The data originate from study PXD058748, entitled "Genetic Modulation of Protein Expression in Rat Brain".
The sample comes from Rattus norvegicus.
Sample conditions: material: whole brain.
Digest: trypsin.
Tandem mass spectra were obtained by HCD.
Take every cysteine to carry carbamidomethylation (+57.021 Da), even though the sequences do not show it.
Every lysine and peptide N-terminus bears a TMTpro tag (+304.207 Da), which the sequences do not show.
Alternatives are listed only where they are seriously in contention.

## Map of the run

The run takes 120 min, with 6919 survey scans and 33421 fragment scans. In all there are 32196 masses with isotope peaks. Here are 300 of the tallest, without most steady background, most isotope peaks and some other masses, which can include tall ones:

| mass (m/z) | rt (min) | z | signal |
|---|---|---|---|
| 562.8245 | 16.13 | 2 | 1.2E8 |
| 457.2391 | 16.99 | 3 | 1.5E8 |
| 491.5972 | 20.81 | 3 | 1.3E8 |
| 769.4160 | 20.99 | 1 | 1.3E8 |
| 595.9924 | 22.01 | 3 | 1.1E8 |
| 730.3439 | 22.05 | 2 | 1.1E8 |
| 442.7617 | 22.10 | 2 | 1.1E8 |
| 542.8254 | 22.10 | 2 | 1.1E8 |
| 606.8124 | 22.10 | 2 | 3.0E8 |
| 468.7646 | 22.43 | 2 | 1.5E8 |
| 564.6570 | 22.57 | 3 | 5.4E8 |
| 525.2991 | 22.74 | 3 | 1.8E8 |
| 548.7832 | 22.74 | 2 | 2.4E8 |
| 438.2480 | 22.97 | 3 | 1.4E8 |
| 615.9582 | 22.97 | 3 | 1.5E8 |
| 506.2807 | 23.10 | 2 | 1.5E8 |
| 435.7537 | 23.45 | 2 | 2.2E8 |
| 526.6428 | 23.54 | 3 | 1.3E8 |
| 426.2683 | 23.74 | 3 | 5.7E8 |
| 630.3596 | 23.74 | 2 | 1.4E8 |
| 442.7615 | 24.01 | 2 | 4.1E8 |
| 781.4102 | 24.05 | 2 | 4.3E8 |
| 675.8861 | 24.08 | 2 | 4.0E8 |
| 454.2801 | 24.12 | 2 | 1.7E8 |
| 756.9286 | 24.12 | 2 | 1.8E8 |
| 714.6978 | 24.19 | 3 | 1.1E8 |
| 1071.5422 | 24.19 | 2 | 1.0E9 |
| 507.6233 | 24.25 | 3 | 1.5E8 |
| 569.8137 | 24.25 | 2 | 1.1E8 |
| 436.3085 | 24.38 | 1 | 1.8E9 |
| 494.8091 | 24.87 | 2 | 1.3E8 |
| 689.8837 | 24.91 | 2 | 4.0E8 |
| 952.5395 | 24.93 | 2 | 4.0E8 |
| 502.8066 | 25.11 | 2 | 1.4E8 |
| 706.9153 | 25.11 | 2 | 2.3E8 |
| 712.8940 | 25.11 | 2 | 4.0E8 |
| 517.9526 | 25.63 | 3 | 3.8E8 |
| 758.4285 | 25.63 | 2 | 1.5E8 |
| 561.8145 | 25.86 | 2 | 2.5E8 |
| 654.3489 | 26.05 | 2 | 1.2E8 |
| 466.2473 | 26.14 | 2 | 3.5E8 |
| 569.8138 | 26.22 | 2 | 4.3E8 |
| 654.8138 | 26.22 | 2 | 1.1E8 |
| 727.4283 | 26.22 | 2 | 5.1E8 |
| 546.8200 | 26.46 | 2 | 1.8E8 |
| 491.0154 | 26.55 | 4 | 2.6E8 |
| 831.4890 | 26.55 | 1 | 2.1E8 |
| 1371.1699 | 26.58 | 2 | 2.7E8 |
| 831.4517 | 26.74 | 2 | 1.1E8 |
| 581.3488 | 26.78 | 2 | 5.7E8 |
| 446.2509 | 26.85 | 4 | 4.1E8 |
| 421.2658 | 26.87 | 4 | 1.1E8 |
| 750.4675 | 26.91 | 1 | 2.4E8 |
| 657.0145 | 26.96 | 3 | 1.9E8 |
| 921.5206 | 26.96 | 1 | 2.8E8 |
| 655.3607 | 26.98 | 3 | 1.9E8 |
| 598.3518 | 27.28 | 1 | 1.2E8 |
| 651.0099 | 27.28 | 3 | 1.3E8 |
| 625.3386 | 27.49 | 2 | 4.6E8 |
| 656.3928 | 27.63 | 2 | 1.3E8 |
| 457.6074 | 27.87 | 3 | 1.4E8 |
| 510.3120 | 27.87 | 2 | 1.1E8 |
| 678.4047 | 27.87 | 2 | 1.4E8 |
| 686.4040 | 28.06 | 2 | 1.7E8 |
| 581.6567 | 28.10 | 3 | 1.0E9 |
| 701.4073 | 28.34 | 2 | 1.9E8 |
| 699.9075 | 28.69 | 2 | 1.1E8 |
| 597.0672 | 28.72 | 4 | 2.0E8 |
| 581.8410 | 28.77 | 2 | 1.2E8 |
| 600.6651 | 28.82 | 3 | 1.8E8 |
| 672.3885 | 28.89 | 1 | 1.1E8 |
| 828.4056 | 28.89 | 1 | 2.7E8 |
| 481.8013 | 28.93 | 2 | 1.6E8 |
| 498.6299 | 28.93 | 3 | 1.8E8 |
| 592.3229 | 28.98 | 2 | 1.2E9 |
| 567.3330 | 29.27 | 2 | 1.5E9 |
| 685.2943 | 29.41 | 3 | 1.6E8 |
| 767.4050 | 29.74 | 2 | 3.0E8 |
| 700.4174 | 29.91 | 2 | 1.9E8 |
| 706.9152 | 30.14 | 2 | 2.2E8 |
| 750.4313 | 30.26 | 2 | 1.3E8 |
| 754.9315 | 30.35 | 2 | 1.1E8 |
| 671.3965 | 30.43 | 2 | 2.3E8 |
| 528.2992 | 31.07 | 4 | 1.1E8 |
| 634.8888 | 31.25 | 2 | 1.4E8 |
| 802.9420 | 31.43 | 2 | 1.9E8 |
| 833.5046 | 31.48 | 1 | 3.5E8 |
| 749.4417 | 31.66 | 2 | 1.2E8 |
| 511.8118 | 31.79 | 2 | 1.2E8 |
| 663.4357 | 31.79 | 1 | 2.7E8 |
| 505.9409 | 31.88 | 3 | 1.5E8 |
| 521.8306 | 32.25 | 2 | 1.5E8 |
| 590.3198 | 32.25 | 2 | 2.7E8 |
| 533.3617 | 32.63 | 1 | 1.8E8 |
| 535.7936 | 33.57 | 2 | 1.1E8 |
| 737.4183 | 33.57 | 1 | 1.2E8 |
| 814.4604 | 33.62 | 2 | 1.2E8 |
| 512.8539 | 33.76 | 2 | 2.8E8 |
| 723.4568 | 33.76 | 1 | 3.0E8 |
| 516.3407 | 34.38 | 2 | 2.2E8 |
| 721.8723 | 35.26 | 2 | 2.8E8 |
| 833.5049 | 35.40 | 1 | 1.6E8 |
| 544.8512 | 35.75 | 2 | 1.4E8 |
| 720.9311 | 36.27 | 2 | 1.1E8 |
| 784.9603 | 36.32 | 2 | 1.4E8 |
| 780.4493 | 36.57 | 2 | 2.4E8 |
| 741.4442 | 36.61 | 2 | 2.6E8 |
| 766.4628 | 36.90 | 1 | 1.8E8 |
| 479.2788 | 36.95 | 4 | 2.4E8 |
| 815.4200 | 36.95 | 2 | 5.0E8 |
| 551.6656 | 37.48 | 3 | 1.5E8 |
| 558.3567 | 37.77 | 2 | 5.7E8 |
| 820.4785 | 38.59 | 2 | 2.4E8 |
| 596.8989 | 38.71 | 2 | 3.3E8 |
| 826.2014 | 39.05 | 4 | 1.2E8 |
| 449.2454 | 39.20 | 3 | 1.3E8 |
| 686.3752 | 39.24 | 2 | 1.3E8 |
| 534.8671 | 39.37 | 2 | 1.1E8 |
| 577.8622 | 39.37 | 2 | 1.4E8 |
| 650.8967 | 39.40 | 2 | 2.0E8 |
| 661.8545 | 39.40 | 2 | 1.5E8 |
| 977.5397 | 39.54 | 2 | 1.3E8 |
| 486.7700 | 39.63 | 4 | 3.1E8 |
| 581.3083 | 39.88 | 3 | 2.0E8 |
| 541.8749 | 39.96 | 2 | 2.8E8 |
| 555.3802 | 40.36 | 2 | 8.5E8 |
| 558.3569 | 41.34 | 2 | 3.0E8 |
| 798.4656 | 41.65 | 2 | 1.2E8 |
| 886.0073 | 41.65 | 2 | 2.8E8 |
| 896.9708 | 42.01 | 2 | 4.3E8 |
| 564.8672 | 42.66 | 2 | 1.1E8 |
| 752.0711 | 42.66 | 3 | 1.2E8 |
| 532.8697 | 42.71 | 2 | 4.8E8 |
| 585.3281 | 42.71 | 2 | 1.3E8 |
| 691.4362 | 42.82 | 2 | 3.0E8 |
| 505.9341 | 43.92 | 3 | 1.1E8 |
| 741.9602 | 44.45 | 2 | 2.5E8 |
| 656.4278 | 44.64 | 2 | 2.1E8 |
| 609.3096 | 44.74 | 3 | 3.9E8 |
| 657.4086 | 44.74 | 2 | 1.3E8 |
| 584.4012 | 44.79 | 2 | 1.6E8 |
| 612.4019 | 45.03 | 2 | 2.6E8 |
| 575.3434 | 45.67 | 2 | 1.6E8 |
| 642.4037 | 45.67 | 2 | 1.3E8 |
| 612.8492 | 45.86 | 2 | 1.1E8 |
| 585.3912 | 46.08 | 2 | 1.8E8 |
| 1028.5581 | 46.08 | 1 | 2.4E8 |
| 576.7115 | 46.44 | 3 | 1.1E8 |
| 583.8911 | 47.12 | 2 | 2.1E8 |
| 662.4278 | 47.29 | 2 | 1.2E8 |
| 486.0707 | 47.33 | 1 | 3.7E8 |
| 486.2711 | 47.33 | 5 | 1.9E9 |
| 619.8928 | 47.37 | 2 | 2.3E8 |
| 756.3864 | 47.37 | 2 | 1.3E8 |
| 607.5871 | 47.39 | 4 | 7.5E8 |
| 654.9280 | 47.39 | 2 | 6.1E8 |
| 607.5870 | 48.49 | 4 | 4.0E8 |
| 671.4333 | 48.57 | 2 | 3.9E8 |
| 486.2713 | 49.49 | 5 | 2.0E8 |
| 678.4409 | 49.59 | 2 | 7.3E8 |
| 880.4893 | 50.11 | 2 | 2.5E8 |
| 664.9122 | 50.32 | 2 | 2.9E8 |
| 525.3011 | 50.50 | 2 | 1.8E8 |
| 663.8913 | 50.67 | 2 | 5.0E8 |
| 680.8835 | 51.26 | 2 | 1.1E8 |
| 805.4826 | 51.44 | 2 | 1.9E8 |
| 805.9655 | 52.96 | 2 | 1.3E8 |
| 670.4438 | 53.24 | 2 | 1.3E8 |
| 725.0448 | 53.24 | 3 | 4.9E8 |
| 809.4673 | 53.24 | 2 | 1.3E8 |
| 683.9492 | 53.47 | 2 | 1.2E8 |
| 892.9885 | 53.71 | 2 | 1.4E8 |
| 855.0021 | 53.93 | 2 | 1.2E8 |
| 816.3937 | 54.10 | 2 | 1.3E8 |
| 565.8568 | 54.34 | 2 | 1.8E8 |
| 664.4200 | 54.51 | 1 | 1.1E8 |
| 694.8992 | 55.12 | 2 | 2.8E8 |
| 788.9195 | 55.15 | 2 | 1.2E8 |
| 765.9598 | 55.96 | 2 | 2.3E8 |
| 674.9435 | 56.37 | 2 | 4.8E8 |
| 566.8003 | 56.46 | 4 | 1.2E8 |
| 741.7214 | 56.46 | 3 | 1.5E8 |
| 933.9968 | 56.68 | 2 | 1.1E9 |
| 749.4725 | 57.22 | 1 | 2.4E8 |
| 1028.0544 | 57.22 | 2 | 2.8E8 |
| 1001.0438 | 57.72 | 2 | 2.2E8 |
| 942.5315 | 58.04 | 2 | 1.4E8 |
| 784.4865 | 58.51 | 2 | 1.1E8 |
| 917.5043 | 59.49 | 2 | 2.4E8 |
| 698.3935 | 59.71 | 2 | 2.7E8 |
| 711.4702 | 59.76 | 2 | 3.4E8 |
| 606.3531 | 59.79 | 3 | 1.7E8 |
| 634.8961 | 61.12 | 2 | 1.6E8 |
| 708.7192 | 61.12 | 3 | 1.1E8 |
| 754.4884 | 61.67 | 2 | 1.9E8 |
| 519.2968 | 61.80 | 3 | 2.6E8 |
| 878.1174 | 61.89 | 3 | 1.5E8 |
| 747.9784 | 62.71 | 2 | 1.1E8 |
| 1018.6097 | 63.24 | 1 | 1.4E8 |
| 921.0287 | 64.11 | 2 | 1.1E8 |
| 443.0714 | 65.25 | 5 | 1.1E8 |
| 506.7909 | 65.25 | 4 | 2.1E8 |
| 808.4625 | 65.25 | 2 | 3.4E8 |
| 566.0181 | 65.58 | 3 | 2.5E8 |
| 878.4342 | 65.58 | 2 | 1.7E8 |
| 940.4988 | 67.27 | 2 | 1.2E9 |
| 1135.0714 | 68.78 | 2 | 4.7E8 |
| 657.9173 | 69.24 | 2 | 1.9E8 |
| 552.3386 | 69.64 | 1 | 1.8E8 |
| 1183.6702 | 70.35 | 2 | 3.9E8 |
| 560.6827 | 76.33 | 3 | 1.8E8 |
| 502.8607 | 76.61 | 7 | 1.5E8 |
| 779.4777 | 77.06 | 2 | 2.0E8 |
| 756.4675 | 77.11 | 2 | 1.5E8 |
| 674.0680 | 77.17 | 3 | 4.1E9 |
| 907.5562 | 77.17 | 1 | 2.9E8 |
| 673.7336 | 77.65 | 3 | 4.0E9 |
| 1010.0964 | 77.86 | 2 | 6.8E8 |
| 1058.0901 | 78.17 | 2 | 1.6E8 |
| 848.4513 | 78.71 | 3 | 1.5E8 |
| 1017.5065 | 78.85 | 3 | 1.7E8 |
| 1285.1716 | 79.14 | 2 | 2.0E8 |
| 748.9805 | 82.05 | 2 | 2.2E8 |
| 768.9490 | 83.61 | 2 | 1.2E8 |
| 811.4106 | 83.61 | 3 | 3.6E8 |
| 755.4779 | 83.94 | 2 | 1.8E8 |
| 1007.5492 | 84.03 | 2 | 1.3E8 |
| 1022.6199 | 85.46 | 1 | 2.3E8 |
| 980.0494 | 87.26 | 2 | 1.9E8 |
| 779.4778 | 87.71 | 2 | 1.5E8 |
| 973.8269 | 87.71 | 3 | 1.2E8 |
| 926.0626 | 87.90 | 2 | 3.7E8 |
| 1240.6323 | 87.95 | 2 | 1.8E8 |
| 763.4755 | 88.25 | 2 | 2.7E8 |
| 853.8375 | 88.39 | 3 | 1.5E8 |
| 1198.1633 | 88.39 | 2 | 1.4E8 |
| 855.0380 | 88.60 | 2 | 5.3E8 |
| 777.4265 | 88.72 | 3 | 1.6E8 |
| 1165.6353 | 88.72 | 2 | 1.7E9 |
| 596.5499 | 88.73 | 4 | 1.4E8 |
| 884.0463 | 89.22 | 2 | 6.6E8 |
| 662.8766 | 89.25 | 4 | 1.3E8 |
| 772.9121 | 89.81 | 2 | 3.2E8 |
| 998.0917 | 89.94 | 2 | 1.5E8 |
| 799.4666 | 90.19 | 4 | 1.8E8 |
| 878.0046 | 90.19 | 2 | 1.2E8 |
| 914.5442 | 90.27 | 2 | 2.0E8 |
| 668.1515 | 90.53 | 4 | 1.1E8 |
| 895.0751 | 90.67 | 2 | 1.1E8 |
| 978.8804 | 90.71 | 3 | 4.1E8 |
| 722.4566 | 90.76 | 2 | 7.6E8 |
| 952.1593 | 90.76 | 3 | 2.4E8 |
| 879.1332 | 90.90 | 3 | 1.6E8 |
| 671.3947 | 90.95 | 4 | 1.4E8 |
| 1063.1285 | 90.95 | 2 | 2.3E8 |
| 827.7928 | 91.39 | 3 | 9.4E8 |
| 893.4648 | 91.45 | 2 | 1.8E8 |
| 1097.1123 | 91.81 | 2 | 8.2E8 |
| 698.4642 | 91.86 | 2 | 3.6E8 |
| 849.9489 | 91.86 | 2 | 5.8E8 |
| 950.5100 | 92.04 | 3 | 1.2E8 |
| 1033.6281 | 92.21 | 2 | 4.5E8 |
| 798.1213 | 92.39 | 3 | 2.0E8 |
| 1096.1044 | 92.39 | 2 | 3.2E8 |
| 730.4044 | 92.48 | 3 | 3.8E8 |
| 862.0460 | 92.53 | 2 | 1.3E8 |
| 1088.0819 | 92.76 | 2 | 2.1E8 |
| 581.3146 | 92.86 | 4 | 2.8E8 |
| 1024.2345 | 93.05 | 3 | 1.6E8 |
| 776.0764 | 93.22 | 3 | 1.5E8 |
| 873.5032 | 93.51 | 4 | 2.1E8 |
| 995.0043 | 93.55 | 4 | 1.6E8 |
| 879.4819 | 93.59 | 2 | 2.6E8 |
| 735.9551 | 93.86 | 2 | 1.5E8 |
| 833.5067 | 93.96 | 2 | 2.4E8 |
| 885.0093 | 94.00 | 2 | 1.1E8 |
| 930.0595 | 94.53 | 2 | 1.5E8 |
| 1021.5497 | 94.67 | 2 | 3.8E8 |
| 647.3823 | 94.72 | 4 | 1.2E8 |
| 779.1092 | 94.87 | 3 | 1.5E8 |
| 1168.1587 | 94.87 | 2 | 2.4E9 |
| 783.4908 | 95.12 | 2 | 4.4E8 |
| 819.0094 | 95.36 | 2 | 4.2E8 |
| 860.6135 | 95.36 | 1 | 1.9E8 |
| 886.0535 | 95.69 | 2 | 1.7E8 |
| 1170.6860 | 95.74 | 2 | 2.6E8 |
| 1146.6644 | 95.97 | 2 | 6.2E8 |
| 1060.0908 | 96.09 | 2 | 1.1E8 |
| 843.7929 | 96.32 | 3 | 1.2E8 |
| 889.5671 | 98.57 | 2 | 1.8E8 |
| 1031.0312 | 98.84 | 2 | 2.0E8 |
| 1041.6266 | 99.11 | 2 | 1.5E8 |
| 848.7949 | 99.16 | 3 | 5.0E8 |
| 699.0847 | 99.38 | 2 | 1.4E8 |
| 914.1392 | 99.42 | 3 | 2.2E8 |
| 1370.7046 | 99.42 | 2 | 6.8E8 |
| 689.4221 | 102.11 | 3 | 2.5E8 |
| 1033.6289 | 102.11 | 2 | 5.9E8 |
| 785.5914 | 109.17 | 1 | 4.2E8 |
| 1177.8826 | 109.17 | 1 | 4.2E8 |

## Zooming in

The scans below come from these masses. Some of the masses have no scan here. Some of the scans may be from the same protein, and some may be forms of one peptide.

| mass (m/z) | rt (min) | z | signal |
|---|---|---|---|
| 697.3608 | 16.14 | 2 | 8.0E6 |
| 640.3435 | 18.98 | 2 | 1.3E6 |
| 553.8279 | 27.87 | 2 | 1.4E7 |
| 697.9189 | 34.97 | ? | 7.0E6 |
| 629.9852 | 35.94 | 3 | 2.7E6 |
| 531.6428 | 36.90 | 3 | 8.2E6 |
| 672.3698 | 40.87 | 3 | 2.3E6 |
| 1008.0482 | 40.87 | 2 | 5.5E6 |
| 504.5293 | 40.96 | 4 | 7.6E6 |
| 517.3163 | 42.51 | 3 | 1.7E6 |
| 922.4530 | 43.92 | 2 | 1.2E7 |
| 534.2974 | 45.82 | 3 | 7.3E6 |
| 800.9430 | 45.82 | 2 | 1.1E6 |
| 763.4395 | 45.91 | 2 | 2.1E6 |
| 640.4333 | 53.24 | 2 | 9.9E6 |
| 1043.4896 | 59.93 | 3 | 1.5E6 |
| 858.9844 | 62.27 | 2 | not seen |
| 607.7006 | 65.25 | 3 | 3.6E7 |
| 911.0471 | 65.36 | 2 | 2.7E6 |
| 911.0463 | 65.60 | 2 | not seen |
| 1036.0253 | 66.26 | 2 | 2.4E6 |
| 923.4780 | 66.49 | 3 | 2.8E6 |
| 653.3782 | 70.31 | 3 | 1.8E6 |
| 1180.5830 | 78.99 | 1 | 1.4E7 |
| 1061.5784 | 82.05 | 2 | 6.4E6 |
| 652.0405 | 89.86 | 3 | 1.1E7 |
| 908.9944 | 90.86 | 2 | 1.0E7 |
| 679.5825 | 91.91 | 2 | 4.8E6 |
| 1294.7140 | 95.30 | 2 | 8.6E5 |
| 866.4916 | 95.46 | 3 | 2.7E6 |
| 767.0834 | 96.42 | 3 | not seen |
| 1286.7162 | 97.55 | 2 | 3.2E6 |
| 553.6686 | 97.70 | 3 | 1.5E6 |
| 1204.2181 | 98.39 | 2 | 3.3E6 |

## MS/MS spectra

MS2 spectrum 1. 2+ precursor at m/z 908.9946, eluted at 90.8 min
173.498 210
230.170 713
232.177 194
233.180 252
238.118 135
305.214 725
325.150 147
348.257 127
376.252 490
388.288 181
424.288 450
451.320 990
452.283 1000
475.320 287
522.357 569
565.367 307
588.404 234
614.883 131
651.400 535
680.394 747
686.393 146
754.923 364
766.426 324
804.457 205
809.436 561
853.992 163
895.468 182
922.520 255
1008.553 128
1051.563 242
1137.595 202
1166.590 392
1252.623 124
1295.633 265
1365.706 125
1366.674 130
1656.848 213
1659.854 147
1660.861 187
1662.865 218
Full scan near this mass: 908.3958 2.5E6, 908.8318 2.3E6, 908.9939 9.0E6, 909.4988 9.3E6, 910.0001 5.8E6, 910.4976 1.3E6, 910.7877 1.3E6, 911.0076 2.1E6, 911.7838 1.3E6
Proposed sequence: FLDELEDEAK
P(correct): 99%
Alternatives: -
Annotation: 305.21 = tag ion | 424.29 = a1 | 451.32 = y1 | 452.28 = b1 | 522.36 = y2 | 565.37 = b2 | 651.40 = y3 | 680.39 = b3 | 766.43 = y4 | 809.44 = b4 | 895.47 = y5 | 922.52 = b5 | 1008.55 = y6 | 1051.56 = b6 | 1137.60 = y7 | 1166.59 = b7 | 1252.62 = y8 | 1295.63 = b8 | 1365.71 = y9 | 1366.67 = b9

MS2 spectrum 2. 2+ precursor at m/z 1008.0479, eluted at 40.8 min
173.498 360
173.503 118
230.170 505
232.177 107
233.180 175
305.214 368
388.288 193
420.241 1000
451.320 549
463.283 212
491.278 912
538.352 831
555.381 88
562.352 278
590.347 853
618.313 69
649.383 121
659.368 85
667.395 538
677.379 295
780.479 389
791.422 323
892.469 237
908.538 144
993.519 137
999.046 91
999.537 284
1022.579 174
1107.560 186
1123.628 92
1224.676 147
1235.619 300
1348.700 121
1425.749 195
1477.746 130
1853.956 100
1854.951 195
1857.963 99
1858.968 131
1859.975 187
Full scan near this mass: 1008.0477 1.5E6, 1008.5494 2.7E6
Proposed sequence: DAVSNTTNQLESK
P(correct): 99%
Alternatives: -
Annotation: 305.21 = tag ion | 420.24 = b1 | 451.32 = y1 | 463.28 = a2 | 491.28 = b2 | 538.35 = y2 | 562.35 = a3 | 590.35 = b3 | 649.38 = y3-H2O | 659.37 = b4-H2O | 667.40 = y3 | 677.38 = b4 | 780.48 = y4 | 791.42 = b5 | 892.47 = b6 | 908.54 = y5 | 993.52 = b7 | 999.05 = prec-H2O++ | 999.54 = prec-NH3++ | 1022.58 = y6 | 1107.56 = b8 | 1123.63 = y7 | 1224.68 = y8 | 1235.62 = b9 | 1348.70 = b10 | 1425.75 = y10 | 1477.75 = b11

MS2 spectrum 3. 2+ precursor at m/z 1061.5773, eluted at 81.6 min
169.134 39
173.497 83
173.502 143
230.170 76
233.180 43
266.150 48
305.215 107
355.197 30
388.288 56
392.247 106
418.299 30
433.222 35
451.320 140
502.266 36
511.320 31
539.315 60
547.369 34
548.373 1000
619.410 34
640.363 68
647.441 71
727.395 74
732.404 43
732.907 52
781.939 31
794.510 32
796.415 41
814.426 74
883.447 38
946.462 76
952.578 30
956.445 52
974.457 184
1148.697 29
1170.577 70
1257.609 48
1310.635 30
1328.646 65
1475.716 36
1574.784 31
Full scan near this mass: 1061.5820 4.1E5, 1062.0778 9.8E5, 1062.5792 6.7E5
Proposed sequence: SFTSSCPVSAFVPK
P(correct): 99%
Alternatives: -
Annotation: 305.22 = tag ion | 355.20 = internal PVSA | 392.25 = b1 | 451.32 = y1 | 502.27 = internal PVSAF | 511.32 = a2 | 539.32 = b2 | 548.37 = y2 | 640.36 = b3 | 647.44 = y3 | 727.40 = b4 | 794.51 = y4 | 796.42 = b5-H2O | 814.43 = b5 | 946.46 = a6 | 952.58 = y6 | 956.45 = b6-H2O | 974.46 = b6 | 1148.70 = y8 | 1170.58 = b8 | 1257.61 = b9 | 1310.64 = b10-H2O | 1328.65 = b10 | 1475.72 = b11 | 1574.78 = b12

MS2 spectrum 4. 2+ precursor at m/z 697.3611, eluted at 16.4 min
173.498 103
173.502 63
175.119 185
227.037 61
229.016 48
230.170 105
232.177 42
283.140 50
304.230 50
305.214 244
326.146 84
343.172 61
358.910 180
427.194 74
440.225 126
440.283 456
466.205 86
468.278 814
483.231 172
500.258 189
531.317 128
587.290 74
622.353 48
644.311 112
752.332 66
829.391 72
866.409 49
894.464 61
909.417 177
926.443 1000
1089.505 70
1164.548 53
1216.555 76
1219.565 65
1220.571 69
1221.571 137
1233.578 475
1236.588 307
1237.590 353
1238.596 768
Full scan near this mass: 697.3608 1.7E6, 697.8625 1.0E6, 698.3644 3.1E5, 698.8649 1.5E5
Proposed sequence: YPGQGSPGGNR
P(correct): 99%
Alternatives: -
Annotation: 175.12 = y1 | 283.14 = internal PGQ | 305.21 = tag ion | 326.15 = internal PGGN | 427.19 = internal PGQGS | 440.28 = a1 | 468.28 = b1 | 483.23 = y5-NH3 | 500.26 = y5 | 587.29 = y6 | 622.35 = b3 | 644.31 = y7 | 829.39 = y9 | 894.46 = b6 | 909.42 = y10-NH3 | 926.44 = y10

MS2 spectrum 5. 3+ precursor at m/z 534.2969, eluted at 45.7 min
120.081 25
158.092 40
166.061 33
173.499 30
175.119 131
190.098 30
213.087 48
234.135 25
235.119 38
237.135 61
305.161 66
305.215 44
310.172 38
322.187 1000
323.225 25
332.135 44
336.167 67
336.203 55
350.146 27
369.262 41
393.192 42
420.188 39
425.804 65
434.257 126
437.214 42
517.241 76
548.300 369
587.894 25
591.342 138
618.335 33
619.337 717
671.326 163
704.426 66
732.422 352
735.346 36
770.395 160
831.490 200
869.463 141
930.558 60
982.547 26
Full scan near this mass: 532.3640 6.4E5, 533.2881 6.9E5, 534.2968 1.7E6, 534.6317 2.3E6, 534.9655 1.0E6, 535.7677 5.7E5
Proposed sequence: ENAIVVHPDFR
P(correct): 99%
Alternatives: -
Annotation: 120.08 = F immonium | 158.09 = y1-NH3 | 175.12 = y1 | 213.09 = internal PD | 235.12 = internal HP | 237.14 = internal VH | 305.16 = y2-NH3 | 305.22 = tag ion | 322.19 = y2 | 336.17 = y5++ | 336.20 = internal VVH | 350.15 = internal HPD | 420.19 = y3-NH3 | 434.26 = b1 | 437.21 = y3 | 517.24 = y4-NH3 | 548.30 = b2 | 591.34 = a3 | 619.34 = b3 | 671.33 = y5 | 704.43 = a4 | 732.42 = b4 | 770.40 = y6 | 831.49 = b5 | 869.46 = y7 | 930.56 = b6 | 982.55 = y8

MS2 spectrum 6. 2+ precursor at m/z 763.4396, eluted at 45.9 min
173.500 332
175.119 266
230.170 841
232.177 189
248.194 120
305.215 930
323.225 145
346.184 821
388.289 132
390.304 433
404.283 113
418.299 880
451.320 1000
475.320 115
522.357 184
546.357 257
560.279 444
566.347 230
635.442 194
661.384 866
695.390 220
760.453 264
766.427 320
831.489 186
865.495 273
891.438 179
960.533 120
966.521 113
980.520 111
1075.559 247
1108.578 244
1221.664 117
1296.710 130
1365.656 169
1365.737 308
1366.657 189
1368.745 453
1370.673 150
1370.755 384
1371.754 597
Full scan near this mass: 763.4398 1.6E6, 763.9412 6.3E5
Proposed sequence: LQDVAEDK
P(correct): 99%
Alternatives: -
Annotation: 305.22 = tag ion | 390.30 = a1 | 418.30 = b1 | 451.32 = y1 | 546.36 = b2 | 566.35 = y2 | 661.38 = b3 | 695.39 = y3 | 760.45 = b4 | 766.43 = y4 | 831.49 = b5 | 865.50 = y5 | 960.53 = b6 | 980.52 = y6 | 1075.56 = b7 | 1108.58 = y7

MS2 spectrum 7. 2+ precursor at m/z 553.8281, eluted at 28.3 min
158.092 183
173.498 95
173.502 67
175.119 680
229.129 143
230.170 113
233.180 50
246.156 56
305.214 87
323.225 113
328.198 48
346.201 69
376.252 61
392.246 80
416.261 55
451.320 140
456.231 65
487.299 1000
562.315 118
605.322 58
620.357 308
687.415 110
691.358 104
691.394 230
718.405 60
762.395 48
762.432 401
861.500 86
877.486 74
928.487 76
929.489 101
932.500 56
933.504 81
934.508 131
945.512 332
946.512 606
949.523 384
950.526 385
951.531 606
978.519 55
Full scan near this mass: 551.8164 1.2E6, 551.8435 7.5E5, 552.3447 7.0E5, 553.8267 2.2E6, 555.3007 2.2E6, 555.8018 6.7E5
Proposed sequence: SLDAAVAR
P(correct): 99%
Alternatives: -
Annotation: 158.09 = y1-NH3 | 175.12 = y1 | 229.13 = y2-NH3 | 246.16 = y2 | 305.21 = tag ion | 328.20 = y3-NH3 | 392.25 = b1 | 416.26 = y4 | 487.30 = y5 | 620.36 = b3 | 691.39 = b4 | 762.43 = b5 | 861.50 = b6

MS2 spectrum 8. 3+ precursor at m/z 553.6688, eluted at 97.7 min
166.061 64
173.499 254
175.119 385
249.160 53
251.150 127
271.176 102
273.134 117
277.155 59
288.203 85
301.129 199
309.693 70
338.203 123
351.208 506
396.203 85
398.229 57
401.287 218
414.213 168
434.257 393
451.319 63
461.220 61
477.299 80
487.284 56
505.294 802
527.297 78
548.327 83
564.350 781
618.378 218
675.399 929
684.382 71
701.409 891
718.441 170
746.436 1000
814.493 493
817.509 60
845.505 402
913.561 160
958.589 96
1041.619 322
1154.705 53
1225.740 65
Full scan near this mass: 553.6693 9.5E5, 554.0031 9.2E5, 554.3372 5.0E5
Proposed sequence: EAIGAVIHYLLR
P(correct): 99%
Alternatives: -
Annotation: 175.12 = y1 | 249.16 = internal YL-CO | 251.15 = internal IH | 271.18 = y2-NH3 | 273.13 = internal HY-CO | 277.16 = internal YL | 288.20 = y2 | 301.13 = internal HY | 351.21 = y5++ | 401.29 = y3 | 414.21 = internal IHY | 434.26 = b1 | 477.30 = a2 | 487.28 = b2-H2O | 505.29 = b2 | 527.30 = internal IHYL | 548.33 = b8++ | 564.35 = y4 | 618.38 = b3 | 675.40 = b4 | 684.38 = y5-NH3 | 701.41 = y5 | 718.44 = a5 | 746.44 = b5 | 814.49 = y6 | 817.51 = a6 | 845.51 = b6 | 913.56 = y7 | 958.59 = b7 | 1041.62 = y9 | 1154.71 = y10 | 1225.74 = y11

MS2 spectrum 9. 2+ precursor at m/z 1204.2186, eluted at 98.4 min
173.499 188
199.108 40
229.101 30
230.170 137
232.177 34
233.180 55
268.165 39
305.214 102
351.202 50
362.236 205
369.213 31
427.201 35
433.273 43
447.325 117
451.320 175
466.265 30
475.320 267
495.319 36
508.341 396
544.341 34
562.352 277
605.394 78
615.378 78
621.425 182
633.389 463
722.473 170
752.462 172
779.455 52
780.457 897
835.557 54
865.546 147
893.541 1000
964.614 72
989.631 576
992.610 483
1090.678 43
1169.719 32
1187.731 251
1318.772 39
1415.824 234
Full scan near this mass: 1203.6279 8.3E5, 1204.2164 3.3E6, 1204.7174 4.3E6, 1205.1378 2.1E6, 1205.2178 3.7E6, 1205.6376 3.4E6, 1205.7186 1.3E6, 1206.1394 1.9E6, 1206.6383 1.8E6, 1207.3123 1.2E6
Proposed sequence: GISAFLVPMPTPGLTLGK
P(correct): 99%
Alternatives: -
Annotation: 199.11 = internal PT | 229.10 = internal PM | 268.17 = internal PGL | 305.21 = tag ion | 362.24 = b1 | 369.21 = internal TPGL | 427.20 = internal PMPT | 447.33 = a2 | 451.32 = y1 | 466.27 = internal PTPGL | 475.32 = b2 | 508.34 = y2 | 544.34 = b3-H2O | 562.35 = b3 | 605.39 = a4 | 615.38 = b4-H2O | 621.43 = y3 | 633.39 = b4 | 722.47 = y4 | 752.46 = a5 | 780.46 = b5 | 835.56 = y5 | 865.55 = a6 | 893.54 = b6 | 964.61 = a7 | 989.63 = y7 | 992.61 = b7 | 1090.68 = y8 | 1169.72 = y9-H2O | 1187.73 = y9 | 1318.77 = y10 | 1415.82 = y11

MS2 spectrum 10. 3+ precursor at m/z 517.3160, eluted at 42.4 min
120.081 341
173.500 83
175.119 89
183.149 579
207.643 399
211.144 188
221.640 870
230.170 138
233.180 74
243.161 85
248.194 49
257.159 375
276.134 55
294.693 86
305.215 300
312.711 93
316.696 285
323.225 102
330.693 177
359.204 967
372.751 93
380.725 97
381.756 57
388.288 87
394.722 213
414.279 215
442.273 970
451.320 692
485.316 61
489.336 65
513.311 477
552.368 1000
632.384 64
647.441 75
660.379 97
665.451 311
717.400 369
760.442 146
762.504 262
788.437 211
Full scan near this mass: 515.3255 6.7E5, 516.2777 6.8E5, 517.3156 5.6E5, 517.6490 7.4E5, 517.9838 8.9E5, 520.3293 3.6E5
Proposed sequence: HAFGAPLTK
P(correct): 99%
Alternatives: -
Annotation: 120.08 = F immonium | 183.15 = internal PL-CO | 211.14 = internal PL | 221.64 = b1++ | 257.16 = b2++ | 276.13 = internal AFG | 305.22 = tag ion | 330.69 = b3++ | 359.20 = b4++ | 372.75 = y4-H2O++ | 381.76 = y4++ | 394.72 = b5++ | 414.28 = a1 | 442.27 = b1 | 451.32 = y1 | 485.32 = a2 | 513.31 = b2 | 552.37 = y2 | 632.38 = a3 | 647.44 = y3-H2O | 660.38 = b3 | 665.45 = y3 | 717.40 = b4 | 760.44 = a5 | 762.50 = y4 | 788.44 = b5

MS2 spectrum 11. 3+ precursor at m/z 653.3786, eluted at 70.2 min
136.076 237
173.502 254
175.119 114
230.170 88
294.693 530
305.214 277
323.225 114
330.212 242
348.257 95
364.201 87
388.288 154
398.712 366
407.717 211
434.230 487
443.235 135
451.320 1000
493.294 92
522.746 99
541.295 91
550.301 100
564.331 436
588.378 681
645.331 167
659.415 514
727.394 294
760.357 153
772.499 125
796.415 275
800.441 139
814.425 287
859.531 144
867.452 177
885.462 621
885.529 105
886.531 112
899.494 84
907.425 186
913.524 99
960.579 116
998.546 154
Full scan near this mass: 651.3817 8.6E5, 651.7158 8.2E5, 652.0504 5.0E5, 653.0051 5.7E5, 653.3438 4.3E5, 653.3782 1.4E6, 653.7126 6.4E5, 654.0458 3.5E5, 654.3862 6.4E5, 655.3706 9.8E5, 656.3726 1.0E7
Proposed sequence: STAYSALTSIAHK
P(correct): 99%
Alternatives: -
Annotation: 136.08 = Y immonium | 294.69 = y2++ | 305.21 = tag ion | 330.21 = y3++ | 451.32 = y1 | 493.29 = b2 | 564.33 = b3 | 588.38 = y2 | 659.42 = y3 | 727.39 = b4 | 772.50 = y4 | 796.42 = b5-H2O | 814.43 = b5 | 859.53 = y5 | 867.45 = b6-H2O | 885.46 = b6 | 960.58 = y6 | 998.55 = b7

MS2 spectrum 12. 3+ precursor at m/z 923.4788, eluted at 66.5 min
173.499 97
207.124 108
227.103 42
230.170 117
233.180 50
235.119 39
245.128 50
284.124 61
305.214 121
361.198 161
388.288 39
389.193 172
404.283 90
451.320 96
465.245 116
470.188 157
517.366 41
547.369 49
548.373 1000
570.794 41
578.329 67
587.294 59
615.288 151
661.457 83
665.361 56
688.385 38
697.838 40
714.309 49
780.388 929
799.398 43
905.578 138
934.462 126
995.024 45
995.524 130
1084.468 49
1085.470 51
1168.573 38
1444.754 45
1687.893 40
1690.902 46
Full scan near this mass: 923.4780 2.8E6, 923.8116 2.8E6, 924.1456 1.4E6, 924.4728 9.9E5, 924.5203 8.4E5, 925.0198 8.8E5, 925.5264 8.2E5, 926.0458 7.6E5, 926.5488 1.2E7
Proposed sequence: CLSDPGPHPEPGEGEPFIPK
P(correct): 99%
Alternatives: -
Annotation: 207.12 = internal PH-CO | 227.10 = internal PE | 235.12 = internal PH | 245.13 = internal PF | 284.12 = internal EPG | 305.21 = tag ion | 389.19 = internal PGPH | 451.32 = y1 | 465.25 = b1 | 470.19 = internal PGEGE | 548.37 = y2 | 578.33 = b2 | 615.29 = internal PGPHPE | 661.46 = y3 | 665.36 = b3 | 697.84 = b10++ | 780.39 = b4 | 905.58 = y5 | 934.46 = b6 | 995.02 = y16++ | 1168.57 = b8

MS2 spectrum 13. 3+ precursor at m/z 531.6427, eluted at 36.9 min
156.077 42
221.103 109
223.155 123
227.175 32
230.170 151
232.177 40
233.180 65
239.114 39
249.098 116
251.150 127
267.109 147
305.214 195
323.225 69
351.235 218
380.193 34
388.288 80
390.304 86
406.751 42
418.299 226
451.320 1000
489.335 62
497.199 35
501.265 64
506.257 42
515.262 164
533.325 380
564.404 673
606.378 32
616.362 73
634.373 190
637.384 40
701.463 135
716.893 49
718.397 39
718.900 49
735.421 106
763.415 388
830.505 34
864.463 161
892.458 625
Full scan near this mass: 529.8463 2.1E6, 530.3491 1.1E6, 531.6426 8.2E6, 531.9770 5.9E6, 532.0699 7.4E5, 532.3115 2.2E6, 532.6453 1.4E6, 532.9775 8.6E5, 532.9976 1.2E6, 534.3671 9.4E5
Proposed sequence: LDTEEHLK
P(correct): 99%
Alternatives: -
Annotation: 223.16 = internal HL-CO | 239.11 = internal EH-CO | 249.10 = internal EH-H2O | 251.15 = internal HL | 267.11 = internal EH | 305.21 = tag ion | 351.24 = y3++ | 380.19 = internal EHL | 390.30 = a1 | 406.75 = y4-H2O++ | 418.30 = b1 | 451.32 = y1 | 497.20 = internal TEEH | 506.26 = b6-H2O++ | 515.26 = b6++ | 533.33 = b2 | 564.40 = y2 | 606.38 = a3 | 616.36 = b3-H2O | 634.37 = b3 | 701.46 = y3 | 735.42 = a4 | 763.42 = b4 | 830.51 = y4 | 864.46 = a5 | 892.46 = b5

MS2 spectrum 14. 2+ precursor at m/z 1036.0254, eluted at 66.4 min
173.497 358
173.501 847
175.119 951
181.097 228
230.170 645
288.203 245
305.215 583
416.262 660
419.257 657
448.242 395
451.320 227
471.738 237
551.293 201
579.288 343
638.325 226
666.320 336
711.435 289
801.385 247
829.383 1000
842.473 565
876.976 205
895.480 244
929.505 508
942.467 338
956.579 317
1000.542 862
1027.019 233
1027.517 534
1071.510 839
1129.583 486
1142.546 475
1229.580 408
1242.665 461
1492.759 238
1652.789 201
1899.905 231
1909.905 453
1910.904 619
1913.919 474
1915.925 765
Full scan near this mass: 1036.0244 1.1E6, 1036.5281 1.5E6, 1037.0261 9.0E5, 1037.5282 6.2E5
Proposed sequence: NCSYLEASPSLEQLR
P(correct): 99%
Alternatives: -
Annotation: 175.12 = y1 | 288.20 = y2 | 305.22 = tag ion | 416.26 = y3 | 419.26 = b1 | 551.29 = a2 | 579.29 = b2 | 638.33 = a3 | 666.32 = b3 | 801.39 = a4 | 829.38 = b4 | 842.47 = y7 | 929.51 = y8 | 942.47 = b5 | 1000.54 = y9 | 1027.02 = prec-H2O++ | 1027.52 = prec-NH3++ | 1071.51 = b6 | 1129.58 = y10 | 1142.55 = b7 | 1229.58 = b8 | 1242.67 = y11 | 1492.76 = y13 | 1652.79 = y14

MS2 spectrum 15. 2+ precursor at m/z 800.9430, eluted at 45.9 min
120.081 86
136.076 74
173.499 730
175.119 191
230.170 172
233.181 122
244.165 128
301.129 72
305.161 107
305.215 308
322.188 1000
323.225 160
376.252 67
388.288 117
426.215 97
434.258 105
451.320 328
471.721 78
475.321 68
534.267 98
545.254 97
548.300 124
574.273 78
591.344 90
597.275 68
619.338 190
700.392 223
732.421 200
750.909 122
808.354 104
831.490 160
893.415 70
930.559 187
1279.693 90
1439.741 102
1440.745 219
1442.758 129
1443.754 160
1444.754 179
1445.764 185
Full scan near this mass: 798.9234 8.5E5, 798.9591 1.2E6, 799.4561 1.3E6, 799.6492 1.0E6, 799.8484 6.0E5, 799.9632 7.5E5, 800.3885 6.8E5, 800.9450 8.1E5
The same neutral mass as scan 5, in a different charge state and at about the same time. Recurring here: that scan's b1, b2, b3, b4, b5, b6, y1 and y2.
Proposed sequence: ENAIVVHPDFR
P(correct): 99%
Alternatives: -
Annotation: 120.08 = F immonium | 175.12 = y1 | 305.16 = y2-NH3 | 305.22 = tag ion | 322.19 = y2 | 434.26 = b1 | 534.27 = y4 | 548.30 = b2 | 591.34 = a3 | 619.34 = b3 | 732.42 = b4 | 831.49 = b5 | 930.56 = b6 | 1279.69 = b9

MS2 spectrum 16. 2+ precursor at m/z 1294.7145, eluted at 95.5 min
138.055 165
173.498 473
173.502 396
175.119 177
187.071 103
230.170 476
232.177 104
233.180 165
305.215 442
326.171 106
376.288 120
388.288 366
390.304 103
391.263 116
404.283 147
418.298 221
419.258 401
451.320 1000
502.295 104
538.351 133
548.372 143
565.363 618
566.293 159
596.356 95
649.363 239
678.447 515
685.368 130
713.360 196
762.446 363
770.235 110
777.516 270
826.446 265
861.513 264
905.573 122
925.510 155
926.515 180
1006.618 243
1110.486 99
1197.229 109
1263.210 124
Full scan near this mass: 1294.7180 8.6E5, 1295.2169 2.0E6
Proposed sequence: NM(ox)FLVGEGDSVITQVLNK
P(correct): 99%
Alternatives: -
Annotation: 187.07 = internal GE | 305.22 = tag ion | 391.26 = a1 | 419.26 = b1 | 451.32 = y1 | 502.30 = b2-CH4SO | 565.36 = y2 | 566.29 = b2 | 649.36 = b3-CH4SO | 678.45 = y3 | 685.37 = a3 | 713.36 = b3 | 762.45 = b4-CH4SO | 777.52 = y4 | 826.45 = b4 | 861.51 = b5-CH4SO | 905.57 = y5 | 925.51 = b5 | 926.52 = b5 13C | 1006.62 = y6

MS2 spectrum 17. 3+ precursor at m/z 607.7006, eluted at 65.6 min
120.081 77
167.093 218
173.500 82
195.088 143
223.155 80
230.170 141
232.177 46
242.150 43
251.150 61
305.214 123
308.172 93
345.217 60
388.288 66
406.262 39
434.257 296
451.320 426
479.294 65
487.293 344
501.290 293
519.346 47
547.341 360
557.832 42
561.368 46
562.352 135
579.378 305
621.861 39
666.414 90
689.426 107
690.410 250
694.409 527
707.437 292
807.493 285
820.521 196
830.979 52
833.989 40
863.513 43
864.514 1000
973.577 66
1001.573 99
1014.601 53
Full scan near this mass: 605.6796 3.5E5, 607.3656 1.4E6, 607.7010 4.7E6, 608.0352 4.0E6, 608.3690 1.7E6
Proposed sequence: ELFLGHIQQK
P(correct): 99%
Alternatives: -
Annotation: 120.08 = F immonium | 167.09 = internal GH-CO | 195.09 = internal GH | 223.16 = internal HI-CO | 242.15 = internal IQ | 251.15 = internal HI | 305.21 = tag ion | 308.17 = internal LGH | 406.26 = a1 | 434.26 = b1 | 451.32 = y1 | 479.29 = y5++ | 501.29 = b6++ | 519.35 = a2 | 547.34 = b2 | 557.83 = b7++ | 561.37 = y2-H2O | 562.35 = y2-NH3 | 579.38 = y2 | 621.86 = b8++ | 666.41 = a3 | 689.43 = y3-H2O | 690.41 = y3-NH3 | 694.41 = b3 | 707.44 = y3 | 807.49 = b4 | 820.52 = y4 | 864.51 = b5 | 973.58 = a6 | 1001.57 = b6 | 1014.60 = y6

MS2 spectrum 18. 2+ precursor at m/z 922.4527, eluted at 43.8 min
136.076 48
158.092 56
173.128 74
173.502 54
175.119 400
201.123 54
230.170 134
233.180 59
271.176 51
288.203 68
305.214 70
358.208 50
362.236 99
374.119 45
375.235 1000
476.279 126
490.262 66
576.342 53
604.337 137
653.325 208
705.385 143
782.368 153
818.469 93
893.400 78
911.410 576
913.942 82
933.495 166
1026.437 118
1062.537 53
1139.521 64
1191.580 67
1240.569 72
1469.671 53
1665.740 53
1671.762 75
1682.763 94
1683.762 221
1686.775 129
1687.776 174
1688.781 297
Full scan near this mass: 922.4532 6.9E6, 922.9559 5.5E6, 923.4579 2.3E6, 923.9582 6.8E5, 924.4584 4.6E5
Proposed sequence: GNQTIDEEYDSIR
P(correct): 99%
Alternatives: -
Annotation: 136.08 = Y immonium | 158.09 = y1-NH3 | 173.13 = internal SI-CO | 175.12 = y1 | 201.12 = internal SI | 271.18 = y2-NH3 | 288.20 = y2 | 305.21 = tag ion | 358.21 = y3-NH3 | 362.24 = b1 | 374.12 = internal DEE | 375.24 = y3 | 476.28 = b2 | 490.26 = y4 | 576.34 = a3 | 604.34 = b3 | 653.33 = y5 | 705.39 = b4 | 782.37 = y6 | 818.47 = b5 | 893.40 = y7-H2O | 911.41 = y7 | 913.94 = prec-NH3++ | 933.50 = b6 | 1026.44 = y8 | 1062.54 = b7 | 1139.52 = y9 | 1191.58 = b8 | 1240.57 = y10 | 1469.67 = b10

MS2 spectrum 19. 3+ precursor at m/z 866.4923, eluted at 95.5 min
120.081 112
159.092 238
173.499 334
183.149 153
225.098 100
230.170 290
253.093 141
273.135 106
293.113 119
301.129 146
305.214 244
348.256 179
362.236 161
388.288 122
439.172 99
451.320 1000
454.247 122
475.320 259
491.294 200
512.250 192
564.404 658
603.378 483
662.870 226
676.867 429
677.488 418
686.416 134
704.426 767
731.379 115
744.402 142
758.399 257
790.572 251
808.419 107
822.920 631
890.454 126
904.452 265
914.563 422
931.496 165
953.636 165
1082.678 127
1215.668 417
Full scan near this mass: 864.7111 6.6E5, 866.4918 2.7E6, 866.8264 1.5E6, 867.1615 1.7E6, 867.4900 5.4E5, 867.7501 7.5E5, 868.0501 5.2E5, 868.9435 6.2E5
Proposed sequence: GLQTPIWDHYEYLLLK
P(correct): 99%
Alternatives: -
Annotation: 159.09 = W immonium | 225.10 = internal DH-CO | 253.09 = internal DH | 273.14 = internal HY-CO | 293.11 = internal YE | 301.13 = internal HY | 305.21 = tag ion | 362.24 = b1 | 439.17 = internal WDH | 451.32 = y1 | 475.32 = b2 | 512.25 = internal PIWD | 564.40 = y2 | 603.38 = b3 | 676.87 = b9++ | 677.49 = y3 | 686.42 = b4-H2O | 704.43 = b4 | 758.40 = b10++ | 790.57 = y4 | 822.92 = b11++ | 904.45 = b12++ | 914.56 = b6 | 953.64 = y5 | 1082.68 = y6 | 1215.67 = b8

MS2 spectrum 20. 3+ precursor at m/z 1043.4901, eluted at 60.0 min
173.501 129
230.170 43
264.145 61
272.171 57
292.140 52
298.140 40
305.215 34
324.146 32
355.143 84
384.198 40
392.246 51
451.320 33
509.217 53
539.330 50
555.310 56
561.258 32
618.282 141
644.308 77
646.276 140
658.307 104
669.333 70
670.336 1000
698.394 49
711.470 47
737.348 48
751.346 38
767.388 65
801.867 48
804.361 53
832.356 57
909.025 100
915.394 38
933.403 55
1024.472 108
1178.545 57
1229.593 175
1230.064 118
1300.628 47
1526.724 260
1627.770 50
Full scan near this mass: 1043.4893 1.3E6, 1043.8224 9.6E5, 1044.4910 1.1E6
Proposed sequence: SYDPPCPGHWTPEAPSSGTTCPGLPR
P(correct): 99%
Alternatives: -
Annotation: 272.17 = y2 | 292.14 = internal PGH | 298.14 = internal PEA | 305.22 = tag ion | 324.15 = internal HW | 355.14 = internal PPC | 392.25 = b1 | 509.22 = internal PPCPG | 539.33 = y5 | 555.31 = b2 | 646.28 = internal PPCPGH | 658.31 = b9++ | 670.34 = b3 | 751.35 = b10++ | 767.39 = b4 | 801.87 = b11++ | 1024.47 = b6 | 1178.55 = b8 | 1229.59 = y12 | 1230.06 = y23++ | 1300.63 = y13 | 1526.72 = y15 | 1627.77 = y16

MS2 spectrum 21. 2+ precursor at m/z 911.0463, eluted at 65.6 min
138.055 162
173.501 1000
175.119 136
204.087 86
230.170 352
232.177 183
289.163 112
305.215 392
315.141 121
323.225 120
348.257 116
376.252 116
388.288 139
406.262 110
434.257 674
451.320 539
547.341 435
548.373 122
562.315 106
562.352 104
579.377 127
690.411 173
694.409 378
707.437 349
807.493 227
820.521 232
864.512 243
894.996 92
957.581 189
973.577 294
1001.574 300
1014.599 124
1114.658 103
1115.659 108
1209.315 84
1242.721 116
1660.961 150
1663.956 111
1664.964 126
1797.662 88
Same neutral mass as scan 17, in a different charge state and at about the same time. Shared peaks include scan 17's b4, b5, b6, y1, y2, y3, y4 and y6.
Proposed sequence: ELFLGHIQQK
P(correct): 99%
Alternatives: -
Annotation: 305.22 = tag ion | 406.26 = a1 | 434.26 = b1 | 451.32 = y1 | 547.34 = b2 | 562.35 = y2-NH3 | 579.38 = y2 | 690.41 = y3-NH3 | 694.41 = b3 | 707.44 = y3 | 807.49 = b4 | 820.52 = y4 | 864.51 = b5 | 957.58 = y5 | 973.58 = a6 | 1001.57 = b6 | 1014.60 = y6 | 1114.66 = b7 | 1115.66 = b7 13C | 1242.72 = b8

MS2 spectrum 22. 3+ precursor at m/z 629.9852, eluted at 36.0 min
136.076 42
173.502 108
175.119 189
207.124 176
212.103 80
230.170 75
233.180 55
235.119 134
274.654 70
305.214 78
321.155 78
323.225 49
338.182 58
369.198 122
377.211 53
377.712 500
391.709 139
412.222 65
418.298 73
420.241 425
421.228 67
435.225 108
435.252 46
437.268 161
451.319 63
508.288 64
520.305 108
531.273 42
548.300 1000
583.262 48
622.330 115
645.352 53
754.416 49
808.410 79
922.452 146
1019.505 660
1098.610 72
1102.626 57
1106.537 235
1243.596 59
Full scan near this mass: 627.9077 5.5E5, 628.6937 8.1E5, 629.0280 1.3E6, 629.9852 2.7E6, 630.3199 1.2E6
Proposed sequence: DQPHSPNWNAVYR
P(correct): 99%
Alternatives: -
Annotation: 136.08 = Y immonium | 175.12 = y1 | 207.12 = internal PH-CO | 212.10 = internal PN | 235.12 = internal PH | 305.21 = tag ion | 321.16 = y2-NH3 | 338.18 = y2 | 391.71 = b4++ | 420.24 = b1 | 435.23 = b5++ | 508.29 = y4 | 520.31 = a2 | 531.27 = b2-NH3 | 548.30 = b2 | 583.26 = internal PNWNA | 622.33 = y5 | 645.35 = b3 | 808.41 = y6 | 922.45 = y7 | 1019.51 = y8 | 1106.54 = y9 | 1243.60 = y10

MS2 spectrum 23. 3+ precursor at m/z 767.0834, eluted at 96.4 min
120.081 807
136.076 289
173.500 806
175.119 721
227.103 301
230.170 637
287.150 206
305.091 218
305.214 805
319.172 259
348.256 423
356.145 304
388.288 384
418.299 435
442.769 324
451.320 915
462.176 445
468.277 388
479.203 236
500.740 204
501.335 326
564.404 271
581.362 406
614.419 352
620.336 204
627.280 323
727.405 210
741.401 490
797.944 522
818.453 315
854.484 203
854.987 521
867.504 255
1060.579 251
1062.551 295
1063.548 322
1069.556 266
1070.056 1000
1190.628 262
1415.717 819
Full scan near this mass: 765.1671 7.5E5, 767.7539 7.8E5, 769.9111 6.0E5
Proposed sequence: YLFRPEEIELLICGSR
P(correct): 99%
Alternatives: -
Annotation: 120.08 = F immonium | 136.08 = Y immonium | 175.12 = y1 | 227.10 = internal PE | 305.09 = internal CGS | 305.21 = tag ion | 319.17 = y3 | 356.15 = internal PEE | 442.77 = b4++ | 462.18 = y4-NH3 | 468.28 = b1 | 479.20 = y4 | 581.36 = b2 | 620.34 = b7++ | 741.40 = b9++ | 797.94 = b10++ | 818.45 = y7 | 854.48 = b11++ | 867.50 = b4-NH3 | 1060.58 = y9 | 1415.72 = y12

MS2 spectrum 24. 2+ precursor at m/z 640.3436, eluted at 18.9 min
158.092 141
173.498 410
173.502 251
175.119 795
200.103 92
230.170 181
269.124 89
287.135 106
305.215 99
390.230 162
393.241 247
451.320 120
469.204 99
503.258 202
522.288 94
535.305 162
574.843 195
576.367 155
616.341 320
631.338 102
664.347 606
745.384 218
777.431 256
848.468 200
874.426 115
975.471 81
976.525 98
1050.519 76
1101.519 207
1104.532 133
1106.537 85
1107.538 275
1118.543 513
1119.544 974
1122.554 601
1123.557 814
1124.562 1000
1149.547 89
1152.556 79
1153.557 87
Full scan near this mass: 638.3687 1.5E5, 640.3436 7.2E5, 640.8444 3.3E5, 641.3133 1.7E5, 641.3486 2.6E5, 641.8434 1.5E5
Proposed sequence: TEEIAQER
P(correct): 99%
Alternatives: -
Annotation: 158.09 = y1-NH3 | 175.12 = y1 | 287.14 = y2-NH3 | 305.22 = tag ion | 503.26 = y4 | 535.31 = b2 | 616.34 = y5 | 631.34 = prec-H2O++ | 664.35 = b3 | 745.38 = y6 | 777.43 = b4 | 848.47 = b5 | 874.43 = y7 | 976.53 = b6

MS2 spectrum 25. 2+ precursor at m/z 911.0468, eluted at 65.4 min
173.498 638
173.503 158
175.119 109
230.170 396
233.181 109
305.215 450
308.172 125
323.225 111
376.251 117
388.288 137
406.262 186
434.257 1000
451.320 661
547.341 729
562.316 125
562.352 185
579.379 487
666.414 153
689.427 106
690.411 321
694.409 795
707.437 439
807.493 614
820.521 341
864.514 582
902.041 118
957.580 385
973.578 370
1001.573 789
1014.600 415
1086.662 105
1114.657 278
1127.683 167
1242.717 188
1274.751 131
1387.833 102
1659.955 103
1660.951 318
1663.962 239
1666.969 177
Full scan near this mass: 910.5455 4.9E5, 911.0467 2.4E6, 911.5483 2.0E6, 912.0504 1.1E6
The same neutral mass as scan 17, at another charge and at about the same time. The peaks in common include scan 17's b4, b5, b6, y1, y2, y3, y4 and y6.
Proposed sequence: ELFLGHIQQK
P(correct): 99%
Alternatives: -
Annotation: 305.22 = tag ion | 308.17 = internal LGH | 406.26 = a1 | 434.26 = b1 | 451.32 = y1 | 547.34 = b2 | 562.35 = y2-NH3 | 579.38 = y2 | 666.41 = a3 | 689.43 = y3-H2O | 690.41 = y3-NH3 | 694.41 = b3 | 707.44 = y3 | 807.49 = b4 | 820.52 = y4 | 864.51 = b5 | 902.04 = prec-H2O++ | 957.58 = y5 | 973.58 = a6 | 1001.57 = b6 | 1014.60 = y6 | 1086.66 = a7 | 1114.66 = b7 | 1127.68 = y7 | 1242.72 = b8 | 1274.75 = y8 | 1387.83 = y9

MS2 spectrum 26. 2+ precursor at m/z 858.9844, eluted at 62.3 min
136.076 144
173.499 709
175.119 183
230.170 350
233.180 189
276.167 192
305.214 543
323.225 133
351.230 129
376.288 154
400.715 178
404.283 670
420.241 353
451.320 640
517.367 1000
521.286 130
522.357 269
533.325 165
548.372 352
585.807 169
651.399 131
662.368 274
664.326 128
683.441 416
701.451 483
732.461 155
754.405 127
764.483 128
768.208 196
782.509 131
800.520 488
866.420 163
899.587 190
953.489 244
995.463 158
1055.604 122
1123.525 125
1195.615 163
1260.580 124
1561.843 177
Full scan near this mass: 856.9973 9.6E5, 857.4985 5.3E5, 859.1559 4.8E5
Proposed sequence: DLEYQLEAK
P(correct): 99%
Alternatives: -
Annotation: 136.08 = Y immonium | 305.21 = tag ion | 420.24 = b1 | 451.32 = y1 | 522.36 = y2 | 533.33 = b2 | 651.40 = y3 | 662.37 = b3 | 764.48 = y4 | 953.49 = b5 | 1055.60 = y6 | 1195.62 = b7

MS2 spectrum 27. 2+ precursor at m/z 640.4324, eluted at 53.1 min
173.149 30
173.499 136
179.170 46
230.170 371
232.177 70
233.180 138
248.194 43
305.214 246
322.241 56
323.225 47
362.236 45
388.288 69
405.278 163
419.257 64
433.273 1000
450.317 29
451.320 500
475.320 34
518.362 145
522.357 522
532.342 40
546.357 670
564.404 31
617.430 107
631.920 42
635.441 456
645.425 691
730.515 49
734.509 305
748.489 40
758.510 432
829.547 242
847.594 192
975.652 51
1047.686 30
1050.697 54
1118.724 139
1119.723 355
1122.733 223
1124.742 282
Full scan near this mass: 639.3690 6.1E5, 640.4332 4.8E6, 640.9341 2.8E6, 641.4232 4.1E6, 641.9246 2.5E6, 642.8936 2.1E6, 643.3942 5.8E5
Proposed sequence: AGVLLAK
P(correct): 60%
Alternatives: GAVLLAK, probability 5%; none of these, probability 35%
The order of two neighbouring residues is in doubt.
Annotation for the first candidate: 305.21 = tag ion | 405.28 = a2 | 433.27 = b2 | 451.32 = y1 | 522.36 = y2 | 532.34 = b3 | 617.43 = y3-H2O | 631.92 = prec-NH3++ | 635.44 = y3 | 645.43 = b4 | 730.52 = y4-H2O | 758.51 = b5 | 829.55 = b6 | 847.59 = y5

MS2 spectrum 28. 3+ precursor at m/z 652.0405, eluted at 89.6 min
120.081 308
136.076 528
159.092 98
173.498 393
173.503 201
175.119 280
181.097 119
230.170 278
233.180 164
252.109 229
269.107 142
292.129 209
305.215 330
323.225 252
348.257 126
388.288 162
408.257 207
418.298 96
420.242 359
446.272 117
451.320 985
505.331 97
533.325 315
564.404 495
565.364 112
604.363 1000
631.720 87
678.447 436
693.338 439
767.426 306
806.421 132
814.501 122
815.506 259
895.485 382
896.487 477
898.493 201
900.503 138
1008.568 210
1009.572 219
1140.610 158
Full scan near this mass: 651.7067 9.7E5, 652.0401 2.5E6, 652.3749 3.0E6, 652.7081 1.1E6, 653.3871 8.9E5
Proposed sequence: DIAYQLMHNIK
P(correct): 99%
Alternatives: -
Annotation: 136.08 = Y immonium | 252.11 = internal HN | 269.11 = internal MH | 292.13 = internal YQ | 305.22 = tag ion | 408.26 = y4++ | 420.24 = b1 | 451.32 = y1 | 505.33 = a2 | 533.33 = b2 | 564.40 = y2 | 604.36 = b3 | 678.45 = y3 | 767.43 = b4 | 815.51 = y4 | 895.49 = b5 | 1008.57 = b6 | 1009.57 = b6 13C

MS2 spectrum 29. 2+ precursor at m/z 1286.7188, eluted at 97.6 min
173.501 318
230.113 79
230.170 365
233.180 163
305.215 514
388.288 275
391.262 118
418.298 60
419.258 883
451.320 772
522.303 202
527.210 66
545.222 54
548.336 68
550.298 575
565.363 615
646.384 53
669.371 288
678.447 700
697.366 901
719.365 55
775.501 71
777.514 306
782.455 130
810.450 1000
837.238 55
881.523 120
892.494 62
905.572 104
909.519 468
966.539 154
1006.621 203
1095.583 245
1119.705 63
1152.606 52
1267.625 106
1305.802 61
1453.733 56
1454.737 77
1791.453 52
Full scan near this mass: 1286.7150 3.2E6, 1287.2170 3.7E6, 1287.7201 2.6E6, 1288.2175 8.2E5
Against scan 16, the neutral mass is about 15.99 Da lighter. The peaks in common include scan 16's b1, y1, y2, y3, y4, y5 and y6. Shifted by that mass: scan 16's b2 to 550.30, b3 to 697.37, b4 to 810.45, b5 to 909.52.
Proposed sequence: NMFLVGEGDSVITQVLNK
P(correct): 99%
Alternatives: -
Annotation: 230.11 = internal TQ | 305.22 = tag ion | 391.26 = a1 | 419.26 = b1 | 451.32 = y1 | 522.30 = a2 | 548.34 = y2-NH3 | 550.30 = b2 | 565.36 = y2 | 669.37 = a3 | 678.45 = y3 | 697.37 = b3 | 777.51 = y4 | 782.46 = a4 | 810.45 = b4 | 881.52 = a5 | 892.49 = b5-NH3 | 905.57 = y5 | 909.52 = b5 | 966.54 = b6 | 1006.62 = y6 | 1095.58 = b7 | 1119.71 = y7 | 1152.61 = b8 | 1267.63 = b9 | 1305.80 = y9 | 1453.73 = b11 | 1454.74 = b11 13C

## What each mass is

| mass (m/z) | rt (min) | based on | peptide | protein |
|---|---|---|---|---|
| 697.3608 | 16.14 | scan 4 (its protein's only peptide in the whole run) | YPGQGSPGGNR | Prnp (rests on one peptide) |
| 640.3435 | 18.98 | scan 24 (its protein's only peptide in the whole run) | TEEIAQER | Kif13b (rests on one peptide) |
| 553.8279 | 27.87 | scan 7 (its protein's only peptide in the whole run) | SLDAAVAR | Pi4ka (rests on one peptide) |
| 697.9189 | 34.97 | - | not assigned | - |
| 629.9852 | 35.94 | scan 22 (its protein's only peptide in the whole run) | DQPHSPNWNAVYR | Cdh4 (rests on one peptide) |
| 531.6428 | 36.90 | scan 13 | LDTEEHLK | Pnpt1 |
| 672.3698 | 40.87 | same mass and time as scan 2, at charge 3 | DAVSNTTNQLESK | Ktn1 |
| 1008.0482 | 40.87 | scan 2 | DAVSNTTNQLESK | Ktn1 |
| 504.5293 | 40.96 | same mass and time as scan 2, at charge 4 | DAVSNTTNQLESK | Ktn1 |
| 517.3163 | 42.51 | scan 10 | HAFGAPLTK | Acads |
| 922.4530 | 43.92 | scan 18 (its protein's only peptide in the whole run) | GNQTIDEEYDSIR | Slc2a13 (rests on one peptide) |
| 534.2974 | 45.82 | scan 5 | ENAIVVHPDFR | Vwa8 |
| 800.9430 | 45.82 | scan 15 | ENAIVVHPDFR | Vwa8 |
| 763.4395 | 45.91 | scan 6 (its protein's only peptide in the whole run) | LQDVAEDK | Slc13a3 (rests on one peptide) |
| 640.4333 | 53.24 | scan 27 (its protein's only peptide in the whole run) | AGVLLAK (uncertain) | Adck2, if the peptide is right (rests on one peptide) |
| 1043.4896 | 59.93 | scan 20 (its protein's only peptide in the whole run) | SYDPPCPGHWTPEAPSSGTTCPGLPR | Nol3 (rests on one peptide) |
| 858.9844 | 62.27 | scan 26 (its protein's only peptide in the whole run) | DLEYQLEAK | Cgnl1 (rests on one peptide) |
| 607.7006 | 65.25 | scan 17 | ELFLGHIQQK | Acad9 |
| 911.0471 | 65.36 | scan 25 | ELFLGHIQQK | Acad9 |
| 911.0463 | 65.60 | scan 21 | ELFLGHIQQK | Acad9 |
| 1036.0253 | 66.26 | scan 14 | NCSYLEASPSLEQLR | Rars1 |
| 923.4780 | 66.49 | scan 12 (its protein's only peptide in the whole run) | CLSDPGPHPEPGEGEPFIPK | Slc9a1 (rests on one peptide) |
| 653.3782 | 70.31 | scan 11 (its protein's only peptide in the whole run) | STAYSALTSIAHK | Nubp2 (rests on one peptide) |
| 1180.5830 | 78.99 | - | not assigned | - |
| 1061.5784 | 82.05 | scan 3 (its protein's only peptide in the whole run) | SFTSSCPVSAFVPK | Fahd1 (rests on one peptide) |
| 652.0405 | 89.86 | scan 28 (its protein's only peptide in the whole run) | DIAYQLMHNIK | Alpl (rests on one peptide) |
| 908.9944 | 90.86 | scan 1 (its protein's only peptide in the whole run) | FLDELEDEAK | Coa3 (rests on one peptide) |
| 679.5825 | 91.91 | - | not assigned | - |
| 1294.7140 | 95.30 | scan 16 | NM(ox)FLVGEGDSVITQVLNK | Psip1 |
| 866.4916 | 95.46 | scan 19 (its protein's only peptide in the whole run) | GLQTPIWDHYEYLLLK | Fucose mutarotase (A6HXF9) (rests on one peptide) |
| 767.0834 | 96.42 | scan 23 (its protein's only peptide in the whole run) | YLFRPEEIELLICGSR | Ube3a (rests on one peptide) |
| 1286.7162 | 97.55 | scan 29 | NMFLVGEGDSVITQVLNK | Psip1 |
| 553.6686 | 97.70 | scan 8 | EAIGAVIHYLLR | Ncdn |
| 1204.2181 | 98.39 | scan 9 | GISAFLVPMPTPGLTLGK | Acads |

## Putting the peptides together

- Scans 9 and 10: 2 peptides of Short-chain specific acyl-CoA dehydrogenase, mitochondrial (Acads, P15651). These scans cover residues 209-226 and 298-306 of its 412 residues.